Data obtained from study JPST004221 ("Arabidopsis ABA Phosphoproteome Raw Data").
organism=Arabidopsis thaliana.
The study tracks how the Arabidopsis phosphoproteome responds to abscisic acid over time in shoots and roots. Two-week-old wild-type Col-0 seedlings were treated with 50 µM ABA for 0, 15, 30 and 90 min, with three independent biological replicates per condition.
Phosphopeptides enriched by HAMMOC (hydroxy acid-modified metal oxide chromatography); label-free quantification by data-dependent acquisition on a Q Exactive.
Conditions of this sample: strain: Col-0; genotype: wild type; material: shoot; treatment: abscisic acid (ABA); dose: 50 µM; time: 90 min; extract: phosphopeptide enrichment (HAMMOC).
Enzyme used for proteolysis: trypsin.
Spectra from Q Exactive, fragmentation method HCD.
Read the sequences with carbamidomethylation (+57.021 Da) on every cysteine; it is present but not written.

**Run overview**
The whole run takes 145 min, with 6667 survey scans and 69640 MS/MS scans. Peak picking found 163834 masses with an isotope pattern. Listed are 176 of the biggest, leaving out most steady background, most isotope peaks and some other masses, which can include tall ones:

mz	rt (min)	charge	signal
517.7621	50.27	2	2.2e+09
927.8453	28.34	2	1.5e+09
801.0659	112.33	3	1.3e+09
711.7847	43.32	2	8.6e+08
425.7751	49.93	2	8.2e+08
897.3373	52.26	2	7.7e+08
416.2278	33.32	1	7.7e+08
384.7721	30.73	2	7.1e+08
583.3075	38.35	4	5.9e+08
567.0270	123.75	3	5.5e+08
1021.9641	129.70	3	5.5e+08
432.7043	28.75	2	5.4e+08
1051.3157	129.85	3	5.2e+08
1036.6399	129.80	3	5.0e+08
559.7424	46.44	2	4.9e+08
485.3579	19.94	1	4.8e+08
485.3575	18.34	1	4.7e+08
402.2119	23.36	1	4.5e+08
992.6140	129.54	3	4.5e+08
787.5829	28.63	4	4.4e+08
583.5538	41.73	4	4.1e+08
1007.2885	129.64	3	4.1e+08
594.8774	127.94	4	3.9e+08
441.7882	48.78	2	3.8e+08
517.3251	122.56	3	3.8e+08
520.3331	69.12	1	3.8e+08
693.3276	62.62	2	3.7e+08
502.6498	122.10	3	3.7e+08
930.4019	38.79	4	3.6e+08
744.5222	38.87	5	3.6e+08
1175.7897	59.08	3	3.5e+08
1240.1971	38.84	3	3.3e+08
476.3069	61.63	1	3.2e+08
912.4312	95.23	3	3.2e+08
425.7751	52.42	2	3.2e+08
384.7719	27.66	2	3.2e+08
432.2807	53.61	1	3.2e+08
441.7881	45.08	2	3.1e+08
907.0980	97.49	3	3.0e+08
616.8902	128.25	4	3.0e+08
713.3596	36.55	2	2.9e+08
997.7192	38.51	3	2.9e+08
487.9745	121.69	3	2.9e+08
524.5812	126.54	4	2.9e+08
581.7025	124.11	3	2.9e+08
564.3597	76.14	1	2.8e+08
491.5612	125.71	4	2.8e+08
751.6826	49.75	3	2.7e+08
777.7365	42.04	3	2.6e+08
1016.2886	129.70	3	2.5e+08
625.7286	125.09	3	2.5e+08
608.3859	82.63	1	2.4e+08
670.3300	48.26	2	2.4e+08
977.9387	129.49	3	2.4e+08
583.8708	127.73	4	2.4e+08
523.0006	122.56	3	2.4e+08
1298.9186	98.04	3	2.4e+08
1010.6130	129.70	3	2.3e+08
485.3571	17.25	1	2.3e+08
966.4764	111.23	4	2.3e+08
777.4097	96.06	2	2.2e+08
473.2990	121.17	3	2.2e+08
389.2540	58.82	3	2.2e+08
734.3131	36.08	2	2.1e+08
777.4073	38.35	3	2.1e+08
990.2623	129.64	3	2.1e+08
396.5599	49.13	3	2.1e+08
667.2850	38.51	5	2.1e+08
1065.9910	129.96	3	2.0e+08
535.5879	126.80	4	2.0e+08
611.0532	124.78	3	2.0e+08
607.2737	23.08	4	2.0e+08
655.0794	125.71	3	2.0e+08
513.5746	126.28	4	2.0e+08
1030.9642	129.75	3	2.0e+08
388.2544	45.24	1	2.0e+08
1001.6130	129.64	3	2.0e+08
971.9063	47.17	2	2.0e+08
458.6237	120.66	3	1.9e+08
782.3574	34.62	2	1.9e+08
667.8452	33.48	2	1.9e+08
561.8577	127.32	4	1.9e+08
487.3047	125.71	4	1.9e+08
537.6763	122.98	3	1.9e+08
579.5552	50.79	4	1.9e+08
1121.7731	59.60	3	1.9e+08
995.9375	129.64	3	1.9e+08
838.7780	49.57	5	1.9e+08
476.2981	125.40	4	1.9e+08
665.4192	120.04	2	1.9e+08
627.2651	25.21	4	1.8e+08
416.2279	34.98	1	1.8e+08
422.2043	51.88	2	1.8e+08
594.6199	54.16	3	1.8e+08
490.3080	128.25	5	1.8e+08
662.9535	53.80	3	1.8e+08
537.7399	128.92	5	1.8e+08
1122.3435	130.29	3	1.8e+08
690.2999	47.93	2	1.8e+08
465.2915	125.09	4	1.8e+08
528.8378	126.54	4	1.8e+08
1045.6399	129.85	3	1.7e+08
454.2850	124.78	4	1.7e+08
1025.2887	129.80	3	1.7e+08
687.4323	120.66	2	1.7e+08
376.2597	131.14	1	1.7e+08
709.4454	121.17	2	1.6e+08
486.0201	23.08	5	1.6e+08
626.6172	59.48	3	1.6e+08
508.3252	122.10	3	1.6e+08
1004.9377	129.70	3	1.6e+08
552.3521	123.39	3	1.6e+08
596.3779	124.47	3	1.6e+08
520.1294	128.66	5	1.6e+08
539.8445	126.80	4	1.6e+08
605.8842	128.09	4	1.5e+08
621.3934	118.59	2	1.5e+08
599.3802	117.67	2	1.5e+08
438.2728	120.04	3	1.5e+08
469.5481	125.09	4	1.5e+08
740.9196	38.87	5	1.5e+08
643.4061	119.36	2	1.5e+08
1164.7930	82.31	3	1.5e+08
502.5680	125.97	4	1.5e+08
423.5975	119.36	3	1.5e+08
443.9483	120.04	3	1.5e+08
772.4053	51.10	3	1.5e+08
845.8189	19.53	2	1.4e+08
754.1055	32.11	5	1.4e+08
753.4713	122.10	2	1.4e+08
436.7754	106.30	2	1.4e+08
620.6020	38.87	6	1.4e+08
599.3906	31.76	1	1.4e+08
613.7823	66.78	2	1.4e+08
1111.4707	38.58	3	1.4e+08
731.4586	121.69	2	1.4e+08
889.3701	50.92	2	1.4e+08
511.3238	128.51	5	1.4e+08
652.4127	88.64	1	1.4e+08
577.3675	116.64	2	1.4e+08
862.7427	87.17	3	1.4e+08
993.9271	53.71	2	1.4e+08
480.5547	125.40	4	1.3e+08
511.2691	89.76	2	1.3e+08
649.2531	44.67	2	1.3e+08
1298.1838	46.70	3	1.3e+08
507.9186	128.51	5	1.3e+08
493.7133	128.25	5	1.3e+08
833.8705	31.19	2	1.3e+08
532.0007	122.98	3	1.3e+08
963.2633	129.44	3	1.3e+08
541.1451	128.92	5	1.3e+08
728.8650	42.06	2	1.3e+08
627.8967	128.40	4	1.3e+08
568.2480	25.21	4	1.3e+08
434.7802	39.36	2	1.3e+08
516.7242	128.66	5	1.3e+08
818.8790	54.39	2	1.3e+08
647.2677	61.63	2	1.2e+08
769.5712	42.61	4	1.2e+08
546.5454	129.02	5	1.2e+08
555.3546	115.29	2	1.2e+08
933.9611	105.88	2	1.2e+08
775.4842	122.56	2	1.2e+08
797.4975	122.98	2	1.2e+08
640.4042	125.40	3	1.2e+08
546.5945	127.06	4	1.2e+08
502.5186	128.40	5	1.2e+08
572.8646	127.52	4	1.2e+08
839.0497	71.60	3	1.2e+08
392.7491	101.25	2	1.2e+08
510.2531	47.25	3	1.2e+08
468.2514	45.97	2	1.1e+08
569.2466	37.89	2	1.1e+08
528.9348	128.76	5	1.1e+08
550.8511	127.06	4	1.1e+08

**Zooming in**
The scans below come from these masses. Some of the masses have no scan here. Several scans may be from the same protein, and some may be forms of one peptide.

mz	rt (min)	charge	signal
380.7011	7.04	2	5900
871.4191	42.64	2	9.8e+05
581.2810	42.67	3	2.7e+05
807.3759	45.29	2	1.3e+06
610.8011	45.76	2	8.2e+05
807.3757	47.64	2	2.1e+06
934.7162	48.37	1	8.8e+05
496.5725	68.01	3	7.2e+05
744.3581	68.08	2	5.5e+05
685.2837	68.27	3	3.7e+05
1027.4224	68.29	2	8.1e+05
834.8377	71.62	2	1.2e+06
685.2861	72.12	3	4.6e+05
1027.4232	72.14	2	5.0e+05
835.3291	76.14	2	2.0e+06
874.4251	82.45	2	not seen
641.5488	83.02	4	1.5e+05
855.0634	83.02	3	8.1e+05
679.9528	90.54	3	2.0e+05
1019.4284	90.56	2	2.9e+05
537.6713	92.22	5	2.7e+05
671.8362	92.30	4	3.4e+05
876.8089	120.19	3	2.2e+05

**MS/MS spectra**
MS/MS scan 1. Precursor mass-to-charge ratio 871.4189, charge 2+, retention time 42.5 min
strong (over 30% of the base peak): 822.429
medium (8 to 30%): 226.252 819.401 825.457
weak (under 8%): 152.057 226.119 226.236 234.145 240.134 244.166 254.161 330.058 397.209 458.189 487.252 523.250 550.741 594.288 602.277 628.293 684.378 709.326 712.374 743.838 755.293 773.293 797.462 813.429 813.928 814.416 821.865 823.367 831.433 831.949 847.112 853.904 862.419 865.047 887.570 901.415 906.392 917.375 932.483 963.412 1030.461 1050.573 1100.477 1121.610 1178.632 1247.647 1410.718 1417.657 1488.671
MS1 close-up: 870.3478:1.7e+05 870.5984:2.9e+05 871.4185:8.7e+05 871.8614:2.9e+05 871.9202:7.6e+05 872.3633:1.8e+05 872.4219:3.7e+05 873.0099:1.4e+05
Fragment matches: 226.119 [int(PQ)]; 234.145 [y2]; 254.161 [b2]; 397.209 [y3]; 523.250 [y5-H3PO4]; 594.288 [y6-H3PO4]; 684.378 [a7]; 709.326 [y13(2+)]; 712.374 [b7]; 797.462 [a8]; 819.401 [y8-H3PO4]; 822.429 [parent-H3PO4(2+)]; 825.457 [b8]; 862.419 [parent-H2O(2+)]; 917.375 [y8]; 932.483 [y9-H3PO4]; 1030.461 [y9]; 1050.573 [b10]; 1121.610 [b11]; 1178.632 [b12]; 1247.647 [b13-H3PO4]; 1410.718 [b14-H3PO4]; 1417.657 [y13]; 1488.671 [y14]
Putative IDs:
1. RPASSNVLPQAGS(+79.97)YSK | confident

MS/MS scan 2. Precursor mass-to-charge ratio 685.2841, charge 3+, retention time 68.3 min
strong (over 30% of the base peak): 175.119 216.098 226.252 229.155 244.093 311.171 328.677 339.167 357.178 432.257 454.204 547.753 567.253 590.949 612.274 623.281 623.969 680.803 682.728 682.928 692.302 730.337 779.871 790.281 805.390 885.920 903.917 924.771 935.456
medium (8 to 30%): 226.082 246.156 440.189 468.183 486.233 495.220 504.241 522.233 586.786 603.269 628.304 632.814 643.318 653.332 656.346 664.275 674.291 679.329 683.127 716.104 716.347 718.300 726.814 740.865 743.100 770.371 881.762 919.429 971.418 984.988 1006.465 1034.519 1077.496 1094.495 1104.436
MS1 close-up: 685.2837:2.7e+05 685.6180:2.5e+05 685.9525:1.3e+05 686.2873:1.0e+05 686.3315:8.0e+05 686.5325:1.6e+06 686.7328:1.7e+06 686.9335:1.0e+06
Fragment matches: 175.119 [y1]; 216.098 [a2]; 226.082 [b2-H2O]; 244.093 [b2]; 246.156 [y2]; 339.167 [b3-H2O]; 357.178 [b3]; 486.233 [b4-H2O]; 504.241 [b4]; 522.233 [y4]; 623.281 [y5]; 664.275 [b5]; 692.302 [y6-H3PO4]; 726.814 [y13-H3PO4(2+)]; 790.281 [y6]; 805.390 [y7-H3PO4]; 919.429 [y8-H3PO4]; 1006.465 [y9-H3PO4]; 1077.496 [y10-H3PO4]; 1104.436 [y9]
Putative IDs:
1. ENIFCSQASNLS(+79.97)TEM(+15.99)AR | confident

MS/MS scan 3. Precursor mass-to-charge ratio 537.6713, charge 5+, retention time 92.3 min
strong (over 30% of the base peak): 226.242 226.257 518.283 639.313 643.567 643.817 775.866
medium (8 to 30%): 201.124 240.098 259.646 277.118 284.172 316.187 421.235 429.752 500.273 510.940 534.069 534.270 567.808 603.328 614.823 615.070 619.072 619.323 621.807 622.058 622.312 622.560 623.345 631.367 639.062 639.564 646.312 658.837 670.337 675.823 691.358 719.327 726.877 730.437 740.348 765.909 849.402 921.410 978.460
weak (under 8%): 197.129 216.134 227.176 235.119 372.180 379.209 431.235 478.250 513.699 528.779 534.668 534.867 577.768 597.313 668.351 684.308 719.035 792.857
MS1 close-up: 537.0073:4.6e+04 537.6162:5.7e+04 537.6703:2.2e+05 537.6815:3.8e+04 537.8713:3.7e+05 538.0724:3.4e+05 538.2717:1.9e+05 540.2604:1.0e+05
Fragment matches: 197.129 [int(PV)]; 201.124 [b2]; 216.134 [int(SK)]; 235.119 [int(PH)]; 259.646 [y4(2+)]; 277.118 [int(FE)]; 284.172 [y2]; 316.187 [y5(2+)]; 372.180 [int(PHH)]; 421.235 [y3]; 429.752 [y7(2+)]; 478.250 [b9-H3PO4(2+)]; 500.273 [y4-H2O]; 510.940 [y13(3+)]; 518.283 [y4]; 528.779 [b10-H3PO4(2+)]; 534.069 [parent-H2O(5+)]; 534.270 [parent-NH3(5+)]; 567.808 [y9(2+)]; 577.768 [b10(2+)]; 603.328 [y10(2+)]; 631.367 [y5]; 658.837 [y11-H2O(2+)]; 675.823 [b12(2+)]; 691.358 [b13-H3PO4(2+)]; 726.877 [b14-H3PO4(2+)]; 730.437 [y6]; 740.348 [b13(2+)]; 765.909 [y13(2+)]; 775.866 [b14(2+)]; 849.402 [b15(2+)]
Putative IDs:
1. LSSKLS(+79.97)GYHTPVEAFEQVLPHHK | possible
2. LSS(+79.97)KLSGYHTPVEAFEQVLPHHK | unlikely
3. LSSKLSGYHT(+79.97)PVEAFEQVLPHHK | unlikely
These differ only in where the modification sits.

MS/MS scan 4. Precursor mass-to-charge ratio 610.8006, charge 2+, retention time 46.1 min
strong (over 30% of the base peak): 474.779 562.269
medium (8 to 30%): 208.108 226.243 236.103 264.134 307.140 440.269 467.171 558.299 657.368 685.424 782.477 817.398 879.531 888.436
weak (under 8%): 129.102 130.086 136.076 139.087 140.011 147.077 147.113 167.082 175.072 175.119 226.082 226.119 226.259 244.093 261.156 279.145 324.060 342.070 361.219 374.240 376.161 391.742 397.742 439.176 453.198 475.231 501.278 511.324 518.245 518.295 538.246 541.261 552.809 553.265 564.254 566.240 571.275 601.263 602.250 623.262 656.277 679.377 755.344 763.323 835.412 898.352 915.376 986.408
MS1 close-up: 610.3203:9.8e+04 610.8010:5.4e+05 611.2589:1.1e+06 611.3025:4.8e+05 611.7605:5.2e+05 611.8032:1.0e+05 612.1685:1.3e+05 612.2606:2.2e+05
Fragment matches: 129.102 [y1-H2O]; 130.086 [y1-NH3]; 147.077 [a2]; 147.113 [y1]; 175.072 [b2]; 244.093 [b3-H3PO4]; 261.156 [y2]; 324.060 [b3-H2O]; 342.070 [b3]; 374.240 [y3]; 391.742 [y7(2+)]; 440.269 [y8(2+)]; 474.779 [y9-H3PO4(2+)]; 518.295 [y10-H3PO4(2+)]; 685.424 [y6]; 782.477 [y7]; 879.531 [y8]
Putative IDs:
1. SSS(+79.97)PPPTILNK | confident

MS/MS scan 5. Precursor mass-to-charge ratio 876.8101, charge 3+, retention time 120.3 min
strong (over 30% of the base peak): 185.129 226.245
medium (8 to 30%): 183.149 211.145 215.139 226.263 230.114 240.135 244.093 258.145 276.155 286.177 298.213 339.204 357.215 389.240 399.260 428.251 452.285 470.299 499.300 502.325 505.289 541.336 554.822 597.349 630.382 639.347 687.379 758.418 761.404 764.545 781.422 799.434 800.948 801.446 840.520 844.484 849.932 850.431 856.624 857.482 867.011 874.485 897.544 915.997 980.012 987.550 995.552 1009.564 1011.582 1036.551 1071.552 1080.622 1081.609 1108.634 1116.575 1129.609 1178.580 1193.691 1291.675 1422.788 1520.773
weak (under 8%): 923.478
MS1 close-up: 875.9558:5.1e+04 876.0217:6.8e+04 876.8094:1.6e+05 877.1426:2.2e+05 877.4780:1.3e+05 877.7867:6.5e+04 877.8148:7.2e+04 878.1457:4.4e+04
Fragment matches: 183.149 [int(PL-CO)]; 185.129 [b2]; 211.145 [int(PL)]; 215.139 [int(LT)]; 230.114 [int(TQ)]; 258.145 [y2-H2O]; 276.155 [y2]; 286.177 [int(ALT)]; 298.213 [b3]; 339.204 [int(PLGA)]; 357.215 [int(ALTA)]; 389.240 [y3]; 399.260 [b4]; 452.285 [b5-H2O]; 470.299 [b5]; 502.325 [y4]; 541.336 [b6]; 597.349 [y12-H3PO4(2+)]; 630.382 [y6]; 781.422 [b9-H2O]; 799.434 [b9]; 840.520 [y8]; 897.544 [y9]; 995.552 [y20-H3PO4(2+)]; 1009.564 [b11]; 1011.582 [y10]; 1071.552 [y21-NH3(2+)]; 1108.634 [b12]; 1178.580 [y11]; 1193.691 [y12-H3PO4]; 1291.675 [y12]; 1422.788 [y14-H3PO4]; 1520.773 [y14]
Putative IDs:
1. LALTAAGSNPLVTQLS(+79.97)NGPLGALLEK | confident

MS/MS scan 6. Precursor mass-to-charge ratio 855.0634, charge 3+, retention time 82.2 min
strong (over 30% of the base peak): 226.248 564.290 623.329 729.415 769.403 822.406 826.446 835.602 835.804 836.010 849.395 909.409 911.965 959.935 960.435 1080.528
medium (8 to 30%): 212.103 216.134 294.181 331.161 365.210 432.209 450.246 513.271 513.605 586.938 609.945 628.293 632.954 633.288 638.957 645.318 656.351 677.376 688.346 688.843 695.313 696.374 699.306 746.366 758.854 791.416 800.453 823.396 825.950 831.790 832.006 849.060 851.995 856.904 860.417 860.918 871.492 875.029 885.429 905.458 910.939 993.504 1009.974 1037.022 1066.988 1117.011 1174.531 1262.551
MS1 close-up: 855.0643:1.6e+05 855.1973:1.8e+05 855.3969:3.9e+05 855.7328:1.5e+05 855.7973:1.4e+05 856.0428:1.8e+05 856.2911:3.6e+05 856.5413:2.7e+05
Fragment matches: 216.134 [b2]; 294.181 [y2]; 331.161 [b3]; 432.209 [b4]; 628.293 [b6-NH3]; 645.318 [b6]; 688.346 [y12(2+)]; 688.843 [y12(2+) M+1]; 696.374 [y6]; 746.366 [b7]; 822.406 [parent-H3PO4(3+)]; 849.060 [parent-H2O(3+)]; 849.395 [parent-NH3(3+)]; 860.417 [y16-H3PO4(2+)]; 860.918 [y16-H3PO4(2+) M+1]; 885.429 [b17-H3PO4(2+)]; 909.409 [y16(2+)]; 910.939 [y17-H3PO4(2+)]; 959.935 [y17(2+)]; 960.435 [y17(2+) M+1]; 1117.011 [y20(2+)]; 1174.531 [y21(2+)]
Putative IDs:
1. SKDTNVTPDDDVSGIRS(+79.97)PSAFFK | likely
2. SKDTNVTPDDDVS(+79.97)GIRSPSAFFK | unlikely
These differ only in where the modification sits.

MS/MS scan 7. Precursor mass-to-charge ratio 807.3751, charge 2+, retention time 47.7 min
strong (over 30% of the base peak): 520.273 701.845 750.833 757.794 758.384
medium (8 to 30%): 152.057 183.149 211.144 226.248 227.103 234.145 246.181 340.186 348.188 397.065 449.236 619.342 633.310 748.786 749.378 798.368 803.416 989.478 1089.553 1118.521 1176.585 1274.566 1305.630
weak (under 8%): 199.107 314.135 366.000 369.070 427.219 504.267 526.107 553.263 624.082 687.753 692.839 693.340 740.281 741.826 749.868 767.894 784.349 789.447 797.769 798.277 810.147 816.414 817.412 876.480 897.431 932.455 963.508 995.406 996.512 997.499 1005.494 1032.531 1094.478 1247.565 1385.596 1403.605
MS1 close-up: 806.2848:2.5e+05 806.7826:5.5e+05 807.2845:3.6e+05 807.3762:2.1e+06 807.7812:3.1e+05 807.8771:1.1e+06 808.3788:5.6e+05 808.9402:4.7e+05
Fragment matches: 183.149 [a2]; 199.107 [int(PE-CO)]; 211.144 [b2]; 227.103 [int(PE)]; 234.145 [y2]; 314.135 [int(PES)]; 340.186 [b3]; 348.188 [y3]; 427.219 [b4]; 449.236 [y4]; 520.273 [y5]; 553.263 [b6-H3PO4]; 619.342 [y6]; 701.845 [y15-H3PO4(2+)]; 741.826 [y15-H2O(2+)]; 750.833 [y15(2+)]; 758.384 [parent-H3PO4(2+)]; 784.349 [b9-H3PO4]; 789.447 [y8]; 798.368 [parent-H2O(2+)]; 876.480 [y9]; 897.431 [b10-H3PO4]; 963.508 [y10]; 995.406 [b10]; 1032.531 [y11-H3PO4]; 1089.553 [y12-H3PO4]; 1094.478 [b11]; 1176.585 [y13-H3PO4]; 1274.566 [y13]; 1305.630 [y14-H3PO4]; 1385.596 [y14-H2O]; 1403.605 [y14]
Putative IDs:
1. LPESGS(+79.97)SSGLVATNSK | probable

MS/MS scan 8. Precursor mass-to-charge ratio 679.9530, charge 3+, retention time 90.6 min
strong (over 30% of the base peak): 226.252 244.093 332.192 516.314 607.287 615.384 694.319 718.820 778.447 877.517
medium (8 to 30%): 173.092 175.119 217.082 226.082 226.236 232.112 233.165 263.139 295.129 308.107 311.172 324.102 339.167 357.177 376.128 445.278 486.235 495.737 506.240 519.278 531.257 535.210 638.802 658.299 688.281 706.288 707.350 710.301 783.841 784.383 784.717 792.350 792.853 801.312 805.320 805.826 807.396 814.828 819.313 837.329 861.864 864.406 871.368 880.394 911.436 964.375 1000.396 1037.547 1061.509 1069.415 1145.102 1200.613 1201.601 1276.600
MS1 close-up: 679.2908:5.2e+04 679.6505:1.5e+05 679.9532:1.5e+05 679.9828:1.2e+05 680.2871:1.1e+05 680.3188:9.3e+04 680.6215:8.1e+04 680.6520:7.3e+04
Against scan 2, the neutral mass is about 15.99 Da lighter. Shared peaks include that scan's b2, b3 and y1. Moved by the same mass: scan 2's y4 to 506.240, y5 to 607.287.
Fragment matches: 175.119 [y1]; 226.082 [b2-H2O]; 244.093 [b2]; 339.167 [b3-H2O]; 357.177 [b3]; 376.128 [int(CSQ)]; 486.235 [b4-H2O]; 495.737 [y9-H3PO4(2+)]; 506.240 [y4]; 531.257 [y10-H3PO4(2+)]; 607.287 [y5]; 638.802 [y12-H3PO4(2+)]; 694.319 [y6]; 718.820 [y13-H3PO4(2+)]; 792.350 [y14-H3PO4(2+)]; 792.853 [y14-H3PO4(2+) M+1]; 807.396 [y7]; 1061.509 [y10-H3PO4]; 1276.600 [y12-H3PO4]
Putative IDs:
1. ENIFCSQAS(+79.97)NLSTEMAR | confident
Another precursor seems to contribute: ATSESETMYCVYVAIGQK (3+, m/z 679.65): 173.092 [b2]; 332.192 [y3]; 445.278 [y4]; 516.314 [y5]; 615.384 [y6]; 706.288 [b7]; 778.447 [y7]; 837.329 [b8]; 877.517 [y8]; 1000.396 [b9]; 1037.547 [y9]; 1200.613 [y10]

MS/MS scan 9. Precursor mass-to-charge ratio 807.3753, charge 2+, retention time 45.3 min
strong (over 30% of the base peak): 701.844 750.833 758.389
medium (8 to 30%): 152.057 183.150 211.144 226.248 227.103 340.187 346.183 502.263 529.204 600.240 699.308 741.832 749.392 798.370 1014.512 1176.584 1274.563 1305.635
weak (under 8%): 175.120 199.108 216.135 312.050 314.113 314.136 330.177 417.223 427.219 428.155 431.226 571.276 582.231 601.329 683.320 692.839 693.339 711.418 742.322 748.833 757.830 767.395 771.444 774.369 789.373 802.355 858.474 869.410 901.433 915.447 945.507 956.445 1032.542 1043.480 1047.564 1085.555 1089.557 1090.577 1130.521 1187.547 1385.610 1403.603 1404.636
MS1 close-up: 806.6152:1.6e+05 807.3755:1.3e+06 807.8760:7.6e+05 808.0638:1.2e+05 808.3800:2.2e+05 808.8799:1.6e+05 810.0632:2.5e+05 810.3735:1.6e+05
The same precursor as scan 7, but 2 min earlier. A modification may sit on another residue here, which would move the fragments between the two sites. Shared peaks include that scan's b2, b3, b4, y13, y14 and y15(2+).
Fragment matches: 183.150 [a2]; 199.108 [int(PE-CO)]; 211.144 [b2]; 216.135 [y2-H3PO4]; 227.103 [int(PE)]; 314.113 [y2]; 314.136 [int(PES)]; 330.177 [y3-H3PO4]; 340.187 [b3]; 427.219 [b4]; 428.155 [y3]; 431.226 [y4-H3PO4]; 502.263 [y5-H3PO4]; 529.204 [y4]; 571.276 [b6]; 582.231 [y5-H2O]; 600.240 [y5]; 601.329 [y6-H3PO4]; 699.308 [y6]; 701.844 [y15-H3PO4(2+)]; 741.832 [y15-H2O(2+)]; 742.322 [y15-NH3(2+)]; 750.833 [y15(2+)]; 758.389 [parent-H3PO4(2+)]; 771.444 [y8-H3PO4]; 774.369 [a9]; 798.370 [parent-H2O(2+)]; 802.355 [b9]; 858.474 [y9-H3PO4]; 869.410 [y8]; 915.447 [b10]; 945.507 [y10-H3PO4]; 956.445 [y9]; 1014.512 [b11]; 1032.542 [y11-H3PO4]; 1043.480 [y10]; 1085.555 [b12]; 1089.557 [y12-H3PO4]; 1130.521 [y11]; 1176.584 [y13-H3PO4]; 1274.563 [y13]; 1305.635 [y14-H3PO4]; 1385.610 [y14-H2O]; 1403.603 [y14]
Putative IDs:
1. LPESGSSSGLVATNS(+79.97)K | confident

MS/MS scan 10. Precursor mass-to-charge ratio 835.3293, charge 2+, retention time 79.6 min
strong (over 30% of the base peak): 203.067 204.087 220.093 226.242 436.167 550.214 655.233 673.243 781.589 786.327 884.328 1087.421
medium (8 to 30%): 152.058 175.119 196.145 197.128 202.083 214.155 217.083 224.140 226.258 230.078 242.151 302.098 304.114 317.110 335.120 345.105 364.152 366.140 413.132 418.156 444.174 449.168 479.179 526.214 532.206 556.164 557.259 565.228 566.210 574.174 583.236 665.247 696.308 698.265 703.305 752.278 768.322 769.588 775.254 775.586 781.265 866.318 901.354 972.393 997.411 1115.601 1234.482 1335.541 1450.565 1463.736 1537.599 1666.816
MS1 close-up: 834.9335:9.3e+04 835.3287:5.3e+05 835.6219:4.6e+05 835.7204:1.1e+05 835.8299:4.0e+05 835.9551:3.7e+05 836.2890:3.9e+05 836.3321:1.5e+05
Fragment matches: 202.083 [a3]; 203.067 [y2-NH3]; 217.083 [int(TD)]; 220.093 [y2]; 230.078 [b3]; 302.098 [int(DAD)]; 304.114 [int(TDS)]; 317.110 [y3-H2O]; 335.120 [y3]; 345.105 [b4]; 364.152 [int(DFT)]; 418.156 [y4-H2O]; 436.167 [y4]; 449.168 [int(DADF)]; 479.179 [int(DFTD)]; 556.164 [b7-H2O]; 565.228 [y5-H2O]; 566.210 [y5-NH3]; 574.174 [b7]; 583.236 [y5]; 655.233 [b8-H2O]; 673.243 [b8]; 698.265 [y6]; 752.278 [y7-NH3]; 768.322 [b9-H2O]; 786.327 [b9]; 866.318 [y8-H2O]; 884.328 [y8]; 901.354 [b10]; 972.393 [b11]; 997.411 [y9]; 1087.421 [b12]; 1234.482 [b13]; 1335.541 [b14]; 1450.565 [b15]; 1537.599 [b16]
Putative IDs:
1. GGDN(+0.98)GGDVIDADFTDSN | confident

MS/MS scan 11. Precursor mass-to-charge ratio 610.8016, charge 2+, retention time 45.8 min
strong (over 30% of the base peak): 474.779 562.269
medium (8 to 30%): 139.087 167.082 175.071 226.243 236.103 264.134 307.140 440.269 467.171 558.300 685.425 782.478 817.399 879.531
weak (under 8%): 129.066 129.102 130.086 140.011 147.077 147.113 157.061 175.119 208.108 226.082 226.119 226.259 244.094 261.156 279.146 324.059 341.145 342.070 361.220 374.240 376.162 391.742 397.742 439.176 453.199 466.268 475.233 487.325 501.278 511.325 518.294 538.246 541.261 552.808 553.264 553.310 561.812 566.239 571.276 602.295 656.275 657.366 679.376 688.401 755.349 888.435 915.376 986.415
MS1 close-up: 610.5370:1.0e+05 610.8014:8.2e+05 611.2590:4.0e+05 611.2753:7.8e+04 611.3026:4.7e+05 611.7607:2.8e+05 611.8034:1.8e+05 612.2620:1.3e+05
Same precursor as scan 4 and at about the same time. Shared peaks include scan 4's y1, y2, y3, y6, y7, y7(2+), y8 and y8(2+).
Fragment matches: 129.102 [y1-H2O]; 130.086 [y1-NH3]; 147.077 [a2]; 147.113 [y1]; 157.061 [b2-H2O]; 175.071 [b2]; 244.094 [b3-H3PO4]; 261.156 [y2]; 324.059 [b3-H2O]; 341.145 [b4-H3PO4]; 342.070 [b3]; 374.240 [y3]; 391.742 [y7(2+)]; 440.269 [y8(2+)]; 474.779 [y9-H3PO4(2+)]; 487.325 [y4]; 518.294 [y10-H3PO4(2+)]; 561.812 [parent-H3PO4(2+)]; 685.425 [y6]; 782.478 [y7]; 879.531 [y8]
Putative IDs:
1. SSS(+79.97)PPPTILNK | confident

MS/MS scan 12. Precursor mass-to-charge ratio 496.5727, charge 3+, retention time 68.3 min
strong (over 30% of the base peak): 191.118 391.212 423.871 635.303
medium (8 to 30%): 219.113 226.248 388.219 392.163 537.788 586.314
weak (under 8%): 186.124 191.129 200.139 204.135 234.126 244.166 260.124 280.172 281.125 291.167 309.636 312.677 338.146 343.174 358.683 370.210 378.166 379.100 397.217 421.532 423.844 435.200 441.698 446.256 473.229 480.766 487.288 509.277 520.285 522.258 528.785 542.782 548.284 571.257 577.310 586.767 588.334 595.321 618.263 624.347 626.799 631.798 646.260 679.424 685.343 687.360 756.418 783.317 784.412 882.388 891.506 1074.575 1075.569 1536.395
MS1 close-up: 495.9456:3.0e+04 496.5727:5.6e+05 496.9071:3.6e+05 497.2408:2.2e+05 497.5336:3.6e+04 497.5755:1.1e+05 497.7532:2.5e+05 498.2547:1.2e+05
Fragment matches: 186.124 [y2-H2O]; 191.118 [a2]; 204.135 [y2]; 219.113 [b2]; 291.167 [y3]; 312.677 [y6(2+)]; 370.210 [y4-H2O]; 379.100 [int(PGGS(+79.97))]; 388.219 [y4]; 423.871 [y13(3+)]; 446.256 [y9(2+)]; 480.766 [y10-H3PO4(2+)]; 487.288 [y5]; 509.277 [y11-H3PO4(2+)]; 537.788 [y12-H3PO4(2+)]; 586.314 [y13-H3PO4(2+)]; 624.347 [y6]; 635.303 [y13(2+)]; 891.506 [y9]; 1074.575 [y12-H3PO4]
Putative IDs:
1. AFPGGS(+79.97)GPIHVPSGK | confident

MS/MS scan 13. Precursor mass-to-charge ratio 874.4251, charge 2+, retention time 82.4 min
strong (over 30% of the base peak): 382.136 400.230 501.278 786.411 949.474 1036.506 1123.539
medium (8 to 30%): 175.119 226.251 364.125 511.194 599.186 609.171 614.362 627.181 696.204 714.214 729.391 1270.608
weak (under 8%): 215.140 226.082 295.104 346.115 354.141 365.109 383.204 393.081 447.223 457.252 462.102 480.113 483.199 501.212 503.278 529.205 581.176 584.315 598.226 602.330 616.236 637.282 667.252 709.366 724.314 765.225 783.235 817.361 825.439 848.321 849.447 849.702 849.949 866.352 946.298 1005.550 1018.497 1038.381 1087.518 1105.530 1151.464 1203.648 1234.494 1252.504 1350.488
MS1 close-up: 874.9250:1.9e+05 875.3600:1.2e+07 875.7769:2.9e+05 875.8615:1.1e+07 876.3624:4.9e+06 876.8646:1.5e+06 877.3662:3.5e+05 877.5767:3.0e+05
Fragment matches: 175.119 [y1]; 295.104 [b2]; 354.141 [a3]; 364.125 [b3-H2O]; 382.136 [b3]; 447.223 [b4-H3PO4]; 503.278 [y9(2+)]; 584.315 [y5]; 602.330 [y11(2+)]; 825.439 [parent-H3PO4(2+)]; 1005.550 [y9]; 1203.648 [y11]
Putative IDs:
1. T(+79.97)LSYPTPPLNPQSPR | possible
2. TLS(+79.97)YPTPPLNPQSPR | unlikely
These differ only in where the modification sits.

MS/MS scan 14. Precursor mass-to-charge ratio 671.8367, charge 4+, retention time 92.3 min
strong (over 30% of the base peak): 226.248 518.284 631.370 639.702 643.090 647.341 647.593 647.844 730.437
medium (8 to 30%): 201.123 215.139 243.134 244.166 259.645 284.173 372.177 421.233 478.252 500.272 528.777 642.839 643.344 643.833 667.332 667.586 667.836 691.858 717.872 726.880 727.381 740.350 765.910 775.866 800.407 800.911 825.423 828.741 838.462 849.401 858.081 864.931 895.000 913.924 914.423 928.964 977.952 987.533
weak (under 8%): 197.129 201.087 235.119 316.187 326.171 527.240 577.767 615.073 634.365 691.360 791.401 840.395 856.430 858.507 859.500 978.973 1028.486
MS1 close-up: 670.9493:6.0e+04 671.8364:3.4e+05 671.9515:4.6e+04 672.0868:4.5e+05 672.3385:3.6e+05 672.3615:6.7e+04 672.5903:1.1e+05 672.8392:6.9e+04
Fragment matches: 197.129 [int(PV)]; 201.087 [int(EA)]; 201.123 [b2]; 235.119 [int(PH)]; 259.645 [y4(2+)]; 284.173 [y2]; 316.187 [y5(2+)]; 326.171 [int(PVE)]; 372.177 [int(PHH)]; 421.233 [y3]; 478.252 [b9-H3PO4(2+)]; 500.272 [y4-H2O]; 518.284 [y4]; 527.240 [b9(2+)]; 528.777 [b10-H3PO4(2+)]; 577.767 [b10(2+)]; 631.370 [y5]; 647.341 [parent-H3PO4(4+)]; 647.593 [parent-H3PO4(4+) M+1]; 647.844 [parent-H3PO4(4+) M+2]; 667.332 [parent-H2O(4+)]; 667.586 [parent-NH3(4+)]; 667.836 [parent-NH3(4+) M+1]; 691.360 [b13-H3PO4(2+)]; 691.858 [b13-H3PO4(2+) M+1]; 726.880 [b14-H3PO4(2+)]; 727.381 [b14-H3PO4(2+) M+1]; 730.437 [y6]; 740.350 [b13(2+)]; 765.910 [y13(2+)]; 775.866 [b14(2+)]; 800.407 [b15-H3PO4(2+)]; 800.911 [b15-H3PO4(2+) M+1]; 828.741 [y21(3+)]; 840.395 [b15-H2O(2+)]; 849.401 [b15(2+)]; 864.931 [b16-H3PO4(2+)]; 913.924 [b16(2+)]; 914.423 [b16(2+) M+1]; 928.964 [b17-H3PO4(2+)]; 977.952 [b17(2+)]; 987.533 [y8]
Putative IDs:
1. LSSKLS(+79.97)GYHTPVEAFEQVLPHHK | possible
2. LSS(+79.97)KLSGYHTPVEAFEQVLPHHK | unlikely
3. LS(+79.97)SKLSGYHTPVEAFEQVLPHHK | unlikely
These differ only in where the modification sits.

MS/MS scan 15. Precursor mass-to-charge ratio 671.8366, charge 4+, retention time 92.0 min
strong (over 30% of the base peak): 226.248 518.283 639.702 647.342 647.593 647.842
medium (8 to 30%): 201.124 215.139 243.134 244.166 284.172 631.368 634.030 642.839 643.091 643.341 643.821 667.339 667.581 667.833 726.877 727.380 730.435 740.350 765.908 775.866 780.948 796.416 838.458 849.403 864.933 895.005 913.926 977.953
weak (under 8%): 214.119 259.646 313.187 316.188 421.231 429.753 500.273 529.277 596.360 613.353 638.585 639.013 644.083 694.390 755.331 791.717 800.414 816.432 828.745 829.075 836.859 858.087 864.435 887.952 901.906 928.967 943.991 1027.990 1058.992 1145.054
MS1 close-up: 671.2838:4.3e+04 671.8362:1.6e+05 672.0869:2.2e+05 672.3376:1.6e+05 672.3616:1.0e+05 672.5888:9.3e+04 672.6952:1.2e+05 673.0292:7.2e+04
Fragment matches: 201.124 [b2]; 259.646 [y4(2+)]; 284.172 [y2]; 316.188 [y5(2+)]; 421.231 [y3]; 429.753 [y7(2+)]; 500.273 [y4-H2O]; 518.283 [y4]; 631.368 [y5]; 647.342 [parent-H3PO4(4+)]; 647.593 [parent-H3PO4(4+) M+1]; 647.842 [parent-H3PO4(4+) M+2]; 667.339 [parent-H2O(4+)]; 667.581 [parent-NH3(4+)]; 667.833 [parent-NH3(4+) M+1]; 726.877 [b14-H3PO4(2+)]; 727.380 [b14-H3PO4(2+) M+1]; 730.435 [y6]; 740.350 [b13(2+)]; 765.908 [y13(2+)]; 775.866 [b14(2+)]; 800.414 [b15-H3PO4(2+)]; 816.432 [y14(2+)]; 828.745 [y21(3+)]; 829.075 [y21(3+) M+1]; 849.403 [b15(2+)]; 864.933 [b16-H3PO4(2+)]; 913.926 [b16(2+)]; 928.967 [b17-H3PO4(2+)]; 977.953 [b17(2+)]
Putative IDs:
1. LSSKLS(+79.97)GYHTPVEAFEQVLPHHK | possible
2. LSS(+79.97)KLSGYHTPVEAFEQVLPHHK | unlikely
3. LSSKLSGYHT(+79.97)PVEAFEQVLPHHK | unlikely
These differ only in where the modification sits.

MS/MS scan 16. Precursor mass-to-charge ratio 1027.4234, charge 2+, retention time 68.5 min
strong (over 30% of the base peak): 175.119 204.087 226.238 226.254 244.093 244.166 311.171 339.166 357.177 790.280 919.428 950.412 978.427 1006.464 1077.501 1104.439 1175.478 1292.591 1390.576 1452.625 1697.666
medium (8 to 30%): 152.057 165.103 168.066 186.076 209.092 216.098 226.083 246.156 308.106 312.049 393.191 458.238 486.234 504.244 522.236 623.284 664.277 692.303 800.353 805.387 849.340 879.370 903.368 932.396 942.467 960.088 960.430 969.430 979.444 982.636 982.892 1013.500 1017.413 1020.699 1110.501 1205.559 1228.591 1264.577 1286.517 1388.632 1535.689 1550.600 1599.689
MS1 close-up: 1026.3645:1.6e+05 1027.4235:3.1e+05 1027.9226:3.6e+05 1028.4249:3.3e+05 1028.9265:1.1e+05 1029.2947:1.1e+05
Same neutral mass as scan 2, at another charge and at about the same time. Recurring here: scan 2's b4, b5, y1, y2, y4, y5, y6 and y9.
Fragment matches: 175.119 [y1]; 216.098 [a2]; 226.083 [b2-H2O]; 244.093 [b2]; 246.156 [y2]; 308.106 [int(FC)]; 339.166 [b3-H2O]; 357.177 [b3]; 393.191 [y3]; 458.238 [y4-CH4SO]; 486.234 [b4-H2O]; 504.244 [b4]; 522.236 [y4]; 623.284 [y5]; 664.277 [b5]; 692.303 [y6-H3PO4]; 790.280 [y6]; 800.353 [y14-H3PO4(2+)]; 805.387 [y7-H3PO4]; 849.340 [y14(2+)]; 879.370 [b7]; 903.368 [y7]; 919.428 [y8-H3PO4]; 932.396 [b8-H2O]; 950.412 [b8]; 978.427 [parent-H3PO4(2+)]; 1006.464 [y9-H3PO4]; 1017.413 [y8]; 1077.501 [y10-H3PO4]; 1104.439 [y9]; 1175.478 [y10]; 1205.559 [y11-H3PO4]; 1264.577 [b11]; 1286.517 [y11-NH3]; 1292.591 [y12-H3PO4]; 1390.576 [y12]; 1452.625 [y13-H3PO4]; 1550.600 [y13]; 1599.689 [y14-H3PO4]; 1697.666 [y14]
Putative IDs:
1. ENIFCSQASNLS(+79.97)TEM(+15.99)AR | probable
2. ENIFCSQASNLST(+79.97)EM(+15.99)AR | unlikely
These differ only in where the modification sits.

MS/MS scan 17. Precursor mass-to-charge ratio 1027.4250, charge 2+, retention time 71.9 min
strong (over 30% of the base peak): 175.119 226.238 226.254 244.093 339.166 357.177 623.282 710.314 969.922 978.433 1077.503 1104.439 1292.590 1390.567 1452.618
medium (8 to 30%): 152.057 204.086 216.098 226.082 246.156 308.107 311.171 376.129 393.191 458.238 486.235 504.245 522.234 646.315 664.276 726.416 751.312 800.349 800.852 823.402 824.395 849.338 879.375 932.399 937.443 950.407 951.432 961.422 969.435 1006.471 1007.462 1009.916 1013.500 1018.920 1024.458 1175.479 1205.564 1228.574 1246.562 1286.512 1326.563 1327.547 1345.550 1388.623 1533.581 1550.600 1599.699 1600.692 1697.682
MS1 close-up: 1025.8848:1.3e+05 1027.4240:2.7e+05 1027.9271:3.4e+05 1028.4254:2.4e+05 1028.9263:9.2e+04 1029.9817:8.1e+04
The same precursor as scan 16, but 3 min later. A modification may sit on another residue here, which would move the fragments between the two sites. Recurring here: that scan's y4, y5, y9, y10, y12, y13, y14 and y14(2+).
Fragment matches: 175.119 [y1]; 216.098 [a2]; 226.082 [b2-H2O]; 244.093 [b2]; 246.156 [y2]; 308.107 [int(FC)]; 339.166 [b3-H2O]; 357.177 [b3]; 376.129 [int(CSQ)]; 393.191 [y3]; 458.238 [y4-CH4SO]; 486.235 [b4-H2O]; 504.245 [b4]; 522.234 [y4]; 623.282 [y5]; 646.315 [y6-CH4SO]; 664.276 [b5]; 710.314 [y6]; 751.312 [b6]; 800.349 [y14-H3PO4(2+)]; 823.402 [y7]; 849.338 [y14(2+)]; 879.375 [b7]; 932.399 [b8-H2O]; 937.443 [y8]; 950.407 [b8]; 978.433 [parent-H3PO4(2+)]; 1006.471 [y9-H3PO4]; 1077.503 [y10-H3PO4]; 1104.439 [y9]; 1175.479 [y10]; 1205.564 [y11-H3PO4]; 1246.562 [b11-H3PO4]; 1286.512 [y11-NH3]; 1292.590 [y12-H3PO4]; 1326.563 [y12-CH4SO]; 1390.567 [y12]; 1452.618 [y13-H3PO4]; 1533.581 [y13-NH3]; 1550.600 [y13]; 1599.699 [y14-H3PO4]; 1600.692 [y14-H3PO4 M+1]; 1697.682 [y14]
Putative IDs:
1. ENIFCSQAS(+79.97)NLSTEM(+15.99)AR | confident

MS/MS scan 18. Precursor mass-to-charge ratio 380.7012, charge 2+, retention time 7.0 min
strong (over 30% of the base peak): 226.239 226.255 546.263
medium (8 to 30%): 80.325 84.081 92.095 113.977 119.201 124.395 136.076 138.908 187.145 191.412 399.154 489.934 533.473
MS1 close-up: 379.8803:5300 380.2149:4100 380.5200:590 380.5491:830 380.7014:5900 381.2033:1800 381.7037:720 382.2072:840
Fragment matches: 187.145 [a2]; 546.263 [y6]
Putative IDs:
1. LTGAAGDR | possible

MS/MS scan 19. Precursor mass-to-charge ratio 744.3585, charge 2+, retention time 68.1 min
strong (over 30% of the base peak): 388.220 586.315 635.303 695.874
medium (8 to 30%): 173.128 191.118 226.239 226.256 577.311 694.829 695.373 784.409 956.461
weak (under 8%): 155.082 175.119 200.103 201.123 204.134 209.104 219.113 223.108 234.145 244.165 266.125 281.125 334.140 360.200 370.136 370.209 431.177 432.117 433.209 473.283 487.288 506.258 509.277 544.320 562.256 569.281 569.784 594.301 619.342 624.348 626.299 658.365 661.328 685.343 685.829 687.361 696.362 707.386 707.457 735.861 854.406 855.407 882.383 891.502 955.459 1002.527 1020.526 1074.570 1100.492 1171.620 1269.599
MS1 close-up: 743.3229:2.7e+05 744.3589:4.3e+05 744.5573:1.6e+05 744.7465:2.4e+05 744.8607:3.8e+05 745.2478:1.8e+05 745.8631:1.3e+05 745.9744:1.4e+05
Same neutral mass as scan 12, at another charge and at about the same time. The peaks in common include scan 12's b2, y2, y4, y5, y6, y9 and y13(2+).
Fragment matches: 155.082 [int(PG)]; 191.118 [a2]; 204.134 [y2]; 219.113 [b2]; 370.209 [y4-H2O]; 388.220 [y4]; 487.288 [y5]; 509.277 [y11-H3PO4(2+)]; 586.315 [y13-H3PO4(2+)]; 624.348 [y6]; 626.299 [y13-H2O(2+)]; 635.303 [y13(2+)]; 695.373 [parent-H3PO4(2+)]; 891.502 [y9]; 1074.570 [y12-H3PO4]; 1100.492 [b11]; 1171.620 [y13-H3PO4]; 1269.599 [y13]
Putative IDs:
1. AFPGGS(+79.97)GPIHVPSGK | confident

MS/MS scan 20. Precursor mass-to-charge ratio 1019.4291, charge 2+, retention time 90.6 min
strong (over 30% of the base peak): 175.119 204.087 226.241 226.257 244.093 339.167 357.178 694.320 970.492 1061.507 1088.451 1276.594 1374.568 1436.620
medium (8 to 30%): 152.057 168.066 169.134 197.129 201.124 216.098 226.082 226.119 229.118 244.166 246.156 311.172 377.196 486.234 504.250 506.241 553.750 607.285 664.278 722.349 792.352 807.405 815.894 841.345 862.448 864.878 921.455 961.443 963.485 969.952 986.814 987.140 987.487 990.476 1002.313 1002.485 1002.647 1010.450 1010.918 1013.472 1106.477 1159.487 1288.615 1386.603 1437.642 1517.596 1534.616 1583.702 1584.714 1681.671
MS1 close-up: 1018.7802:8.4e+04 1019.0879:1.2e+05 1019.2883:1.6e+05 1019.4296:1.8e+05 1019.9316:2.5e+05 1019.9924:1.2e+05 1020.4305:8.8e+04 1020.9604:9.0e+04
Same neutral mass as scan 8, at another charge and at about the same time. The peaks in common include scan 8's b2, b3, y1, y4, y5, y6 and y7.
Fragment matches: 175.119 [y1]; 201.124 [int(LS)]; 216.098 [a2]; 226.082 [b2-H2O]; 244.093 [b2]; 246.156 [y2]; 339.167 [b3-H2O]; 357.178 [b3]; 377.196 [y3]; 486.234 [b4-H2O]; 504.250 [b4]; 506.241 [y4]; 607.285 [y5]; 664.278 [b5]; 694.320 [y6]; 792.352 [y14-H3PO4(2+)]; 807.405 [y7]; 841.345 [y14(2+)]; 921.455 [y8]; 990.476 [y9-H3PO4]; 1010.918 [parent-NH3(2+)]; 1061.507 [y10-H3PO4]; 1088.451 [y9]; 1159.487 [y10]; 1276.594 [y12-H3PO4]; 1374.568 [y12]; 1436.620 [y13-H3PO4]; 1517.596 [y13-NH3]; 1534.616 [y13]; 1583.702 [y14-H3PO4]; 1584.714 [y14-H3PO4 M+1]; 1681.671 [y14]
Putative IDs:
1. ENIFCSQAS(+79.97)NLSTEMAR | confident

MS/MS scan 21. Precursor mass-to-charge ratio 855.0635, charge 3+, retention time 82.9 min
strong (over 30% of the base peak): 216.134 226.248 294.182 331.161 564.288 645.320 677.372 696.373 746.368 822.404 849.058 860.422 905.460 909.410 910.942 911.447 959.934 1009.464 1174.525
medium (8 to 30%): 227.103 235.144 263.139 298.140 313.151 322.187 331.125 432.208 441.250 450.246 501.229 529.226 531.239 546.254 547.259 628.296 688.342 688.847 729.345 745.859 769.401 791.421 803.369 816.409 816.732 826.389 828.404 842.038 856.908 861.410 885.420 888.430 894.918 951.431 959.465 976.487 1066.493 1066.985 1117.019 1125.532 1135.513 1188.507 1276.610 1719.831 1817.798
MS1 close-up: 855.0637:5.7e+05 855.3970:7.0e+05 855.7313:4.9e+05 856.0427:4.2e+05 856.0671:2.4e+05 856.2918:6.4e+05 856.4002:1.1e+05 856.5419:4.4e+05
Fragment matches: 216.134 [b2]; 294.182 [y2]; 313.151 [b3-H2O]; 331.125 [int(DTN)]; 331.161 [b3]; 432.208 [b4]; 441.250 [y3]; 501.229 [y8-H2O(2+)]; 529.226 [b5-NH3]; 546.254 [b5]; 628.296 [b6-NH3]; 645.320 [b6]; 688.342 [y12(2+)]; 688.847 [y12(2+) M+1]; 696.373 [y6]; 729.345 [b7-NH3]; 745.859 [y13(2+)]; 746.368 [b7]; 803.369 [y14(2+)]; 822.404 [parent-H3PO4(3+)]; 826.389 [b8-NH3]; 849.058 [parent-H2O(3+)]; 860.422 [y16-H3PO4(2+)]; 885.420 [b17-H3PO4(2+)]; 909.410 [y16(2+)]; 910.942 [y17-H3PO4(2+)]; 911.447 [y17-H3PO4(2+) M+1]; 951.431 [y17-NH3(2+)]; 959.934 [y17(2+)]; 1009.464 [y18(2+)]; 1066.493 [y19(2+)]; 1066.985 [y19(2+) M+1]; 1117.019 [y20(2+)]; 1125.532 [y21-H3PO4(2+)]; 1135.513 [b21(2+)]; 1174.525 [y21(2+)]; 1188.507 [b11]; 1276.610 [y11]; 1719.831 [y16-H3PO4]; 1817.798 [y16]
Putative IDs:
1. SKDTNVTPDDDVSGIRS(+79.97)PSAFFK | probable
2. SKDTNVTPDDDVS(+79.97)GIRSPSAFFK | unlikely
These differ only in where the modification sits.

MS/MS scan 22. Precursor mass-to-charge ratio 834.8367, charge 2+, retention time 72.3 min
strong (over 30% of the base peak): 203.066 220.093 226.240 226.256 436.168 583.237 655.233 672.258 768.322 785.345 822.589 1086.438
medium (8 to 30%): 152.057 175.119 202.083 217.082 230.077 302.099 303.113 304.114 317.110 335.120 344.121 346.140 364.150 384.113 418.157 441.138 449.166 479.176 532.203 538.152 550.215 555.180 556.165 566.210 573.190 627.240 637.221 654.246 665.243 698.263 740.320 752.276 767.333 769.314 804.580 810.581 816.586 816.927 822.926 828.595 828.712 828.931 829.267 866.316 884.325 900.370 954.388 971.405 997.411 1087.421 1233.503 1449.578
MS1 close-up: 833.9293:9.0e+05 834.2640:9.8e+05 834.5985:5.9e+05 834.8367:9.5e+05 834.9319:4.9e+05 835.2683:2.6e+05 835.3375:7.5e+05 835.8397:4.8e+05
Compared with scan 10, the neutral mass is about 0.99 Da lighter. Recurring here: that scan's b3, y2, y3, y4, y5, y6, y8 and y9. Shifted by that mass: scan 10's b4 to 344.121, b7 to 573.190, b8 to 672.258, b9 to 785.345, b10 to 900.370.
Fragment matches: 202.083 [a3]; 203.066 [y2-NH3]; 217.082 [int(TD)]; 220.093 [y2]; 230.077 [b3]; 302.099 [int(DAD)]; 304.114 [int(TDS)]; 317.110 [y3-H2O]; 335.120 [y3]; 344.121 [b4]; 346.140 [int(DFT-H2O)]; 364.150 [int(DFT)]; 384.113 [b5-NH3]; 418.157 [y4-H2O]; 436.168 [y4]; 441.138 [b6-NH3]; 449.166 [int(DADF)]; 479.176 [int(DFTD)]; 555.180 [b7-H2O]; 556.165 [b7-NH3]; 566.210 [y5-NH3]; 573.190 [b7]; 583.237 [y5]; 654.246 [b8-H2O]; 655.233 [b8-NH3]; 672.258 [b8]; 698.263 [y6]; 752.276 [y7-NH3]; 767.333 [b9-H2O]; 768.322 [b9-NH3]; 785.345 [b9]; 866.316 [y8-H2O]; 884.325 [y8]; 900.370 [b10]; 954.388 [b11-NH3]; 971.405 [b11]; 997.411 [y9]; 1086.438 [b12]; 1233.503 [b13]; 1449.578 [b15]
Putative IDs:
1. GGDNGGDVIDADFTDSN | confident

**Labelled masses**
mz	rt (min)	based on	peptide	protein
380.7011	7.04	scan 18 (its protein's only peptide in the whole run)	LTGAAGDR (uncertain)	KIN12B, if the peptide is right (rests on one peptide)
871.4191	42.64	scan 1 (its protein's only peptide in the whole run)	RPASSNVLPQAGS(+79.97)YSK	ILP1 (rests on one peptide)
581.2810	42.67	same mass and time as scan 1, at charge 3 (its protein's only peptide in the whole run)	RPASSNVLPQAGS(+79.97)YSK	ILP1 (rests on one peptide)
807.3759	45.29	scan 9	LPESGSSSGLVATNS(+79.97)K	VCR
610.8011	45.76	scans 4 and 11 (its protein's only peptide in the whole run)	SSS(+79.97)PPPTILNK	TPPA (rests on one peptide)
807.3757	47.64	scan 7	LPESGS(+79.97)SSGLVATNSK	VCR
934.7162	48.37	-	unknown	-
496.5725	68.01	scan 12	AFPGGS(+79.97)GPIHVPSGK	VCR
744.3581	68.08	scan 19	AFPGGS(+79.97)GPIHVPSGK	VCR
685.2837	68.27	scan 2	ENIFCSQASNLS(+79.97)TEM(+15.99)AR	VCR
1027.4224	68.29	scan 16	ENIFCSQASNLS(+79.97)TEM(+15.99)AR (site uncertain)	VCR
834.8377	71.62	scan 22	GGDNGGDVIDADFTDSN	HSP70-7
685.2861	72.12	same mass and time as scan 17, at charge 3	ENIFCSQAS(+79.97)NLSTEM(+15.99)AR	VCR
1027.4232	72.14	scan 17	ENIFCSQAS(+79.97)NLSTEM(+15.99)AR	VCR
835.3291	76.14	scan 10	GGDN(+0.98)GGDVIDADFTDSN	HSP70-7
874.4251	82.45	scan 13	T(+79.97)LSYPTPPLNPQSPR (site uncertain)	VCR
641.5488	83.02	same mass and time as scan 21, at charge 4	SKDTNVTPDDDVSGIRS(+79.97)PSAFFK (site uncertain)	VCR
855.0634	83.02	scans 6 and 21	SKDTNVTPDDDVSGIRS(+79.97)PSAFFK (site uncertain)	VCR
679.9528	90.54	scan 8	ENIFCSQAS(+79.97)NLSTEMAR	VCR
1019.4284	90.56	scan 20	ENIFCSQAS(+79.97)NLSTEMAR	VCR
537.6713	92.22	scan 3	LSSKLS(+79.97)GYHTPVEAFEQVLPHHK (site uncertain)	VCR
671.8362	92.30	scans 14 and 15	LSSKLS(+79.97)GYHTPVEAFEQVLPHHK (site uncertain)	VCR
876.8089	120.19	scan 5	LALTAAGSNPLVTQLS(+79.97)NGPLGALLEK	VCR

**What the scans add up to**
- Scans 2, 3, 5, 6, 7, 8, 9, 12, 13, 14, 15, 16, 17, 19, 20 and 21: 7 peptides of Varicose-related protein (VCR, Q9LTT9). These scans cover residues 79-93, 126-140, 651-673, 708-730, 807-823, 862-877 and 1174-1199 of its 1340 residues.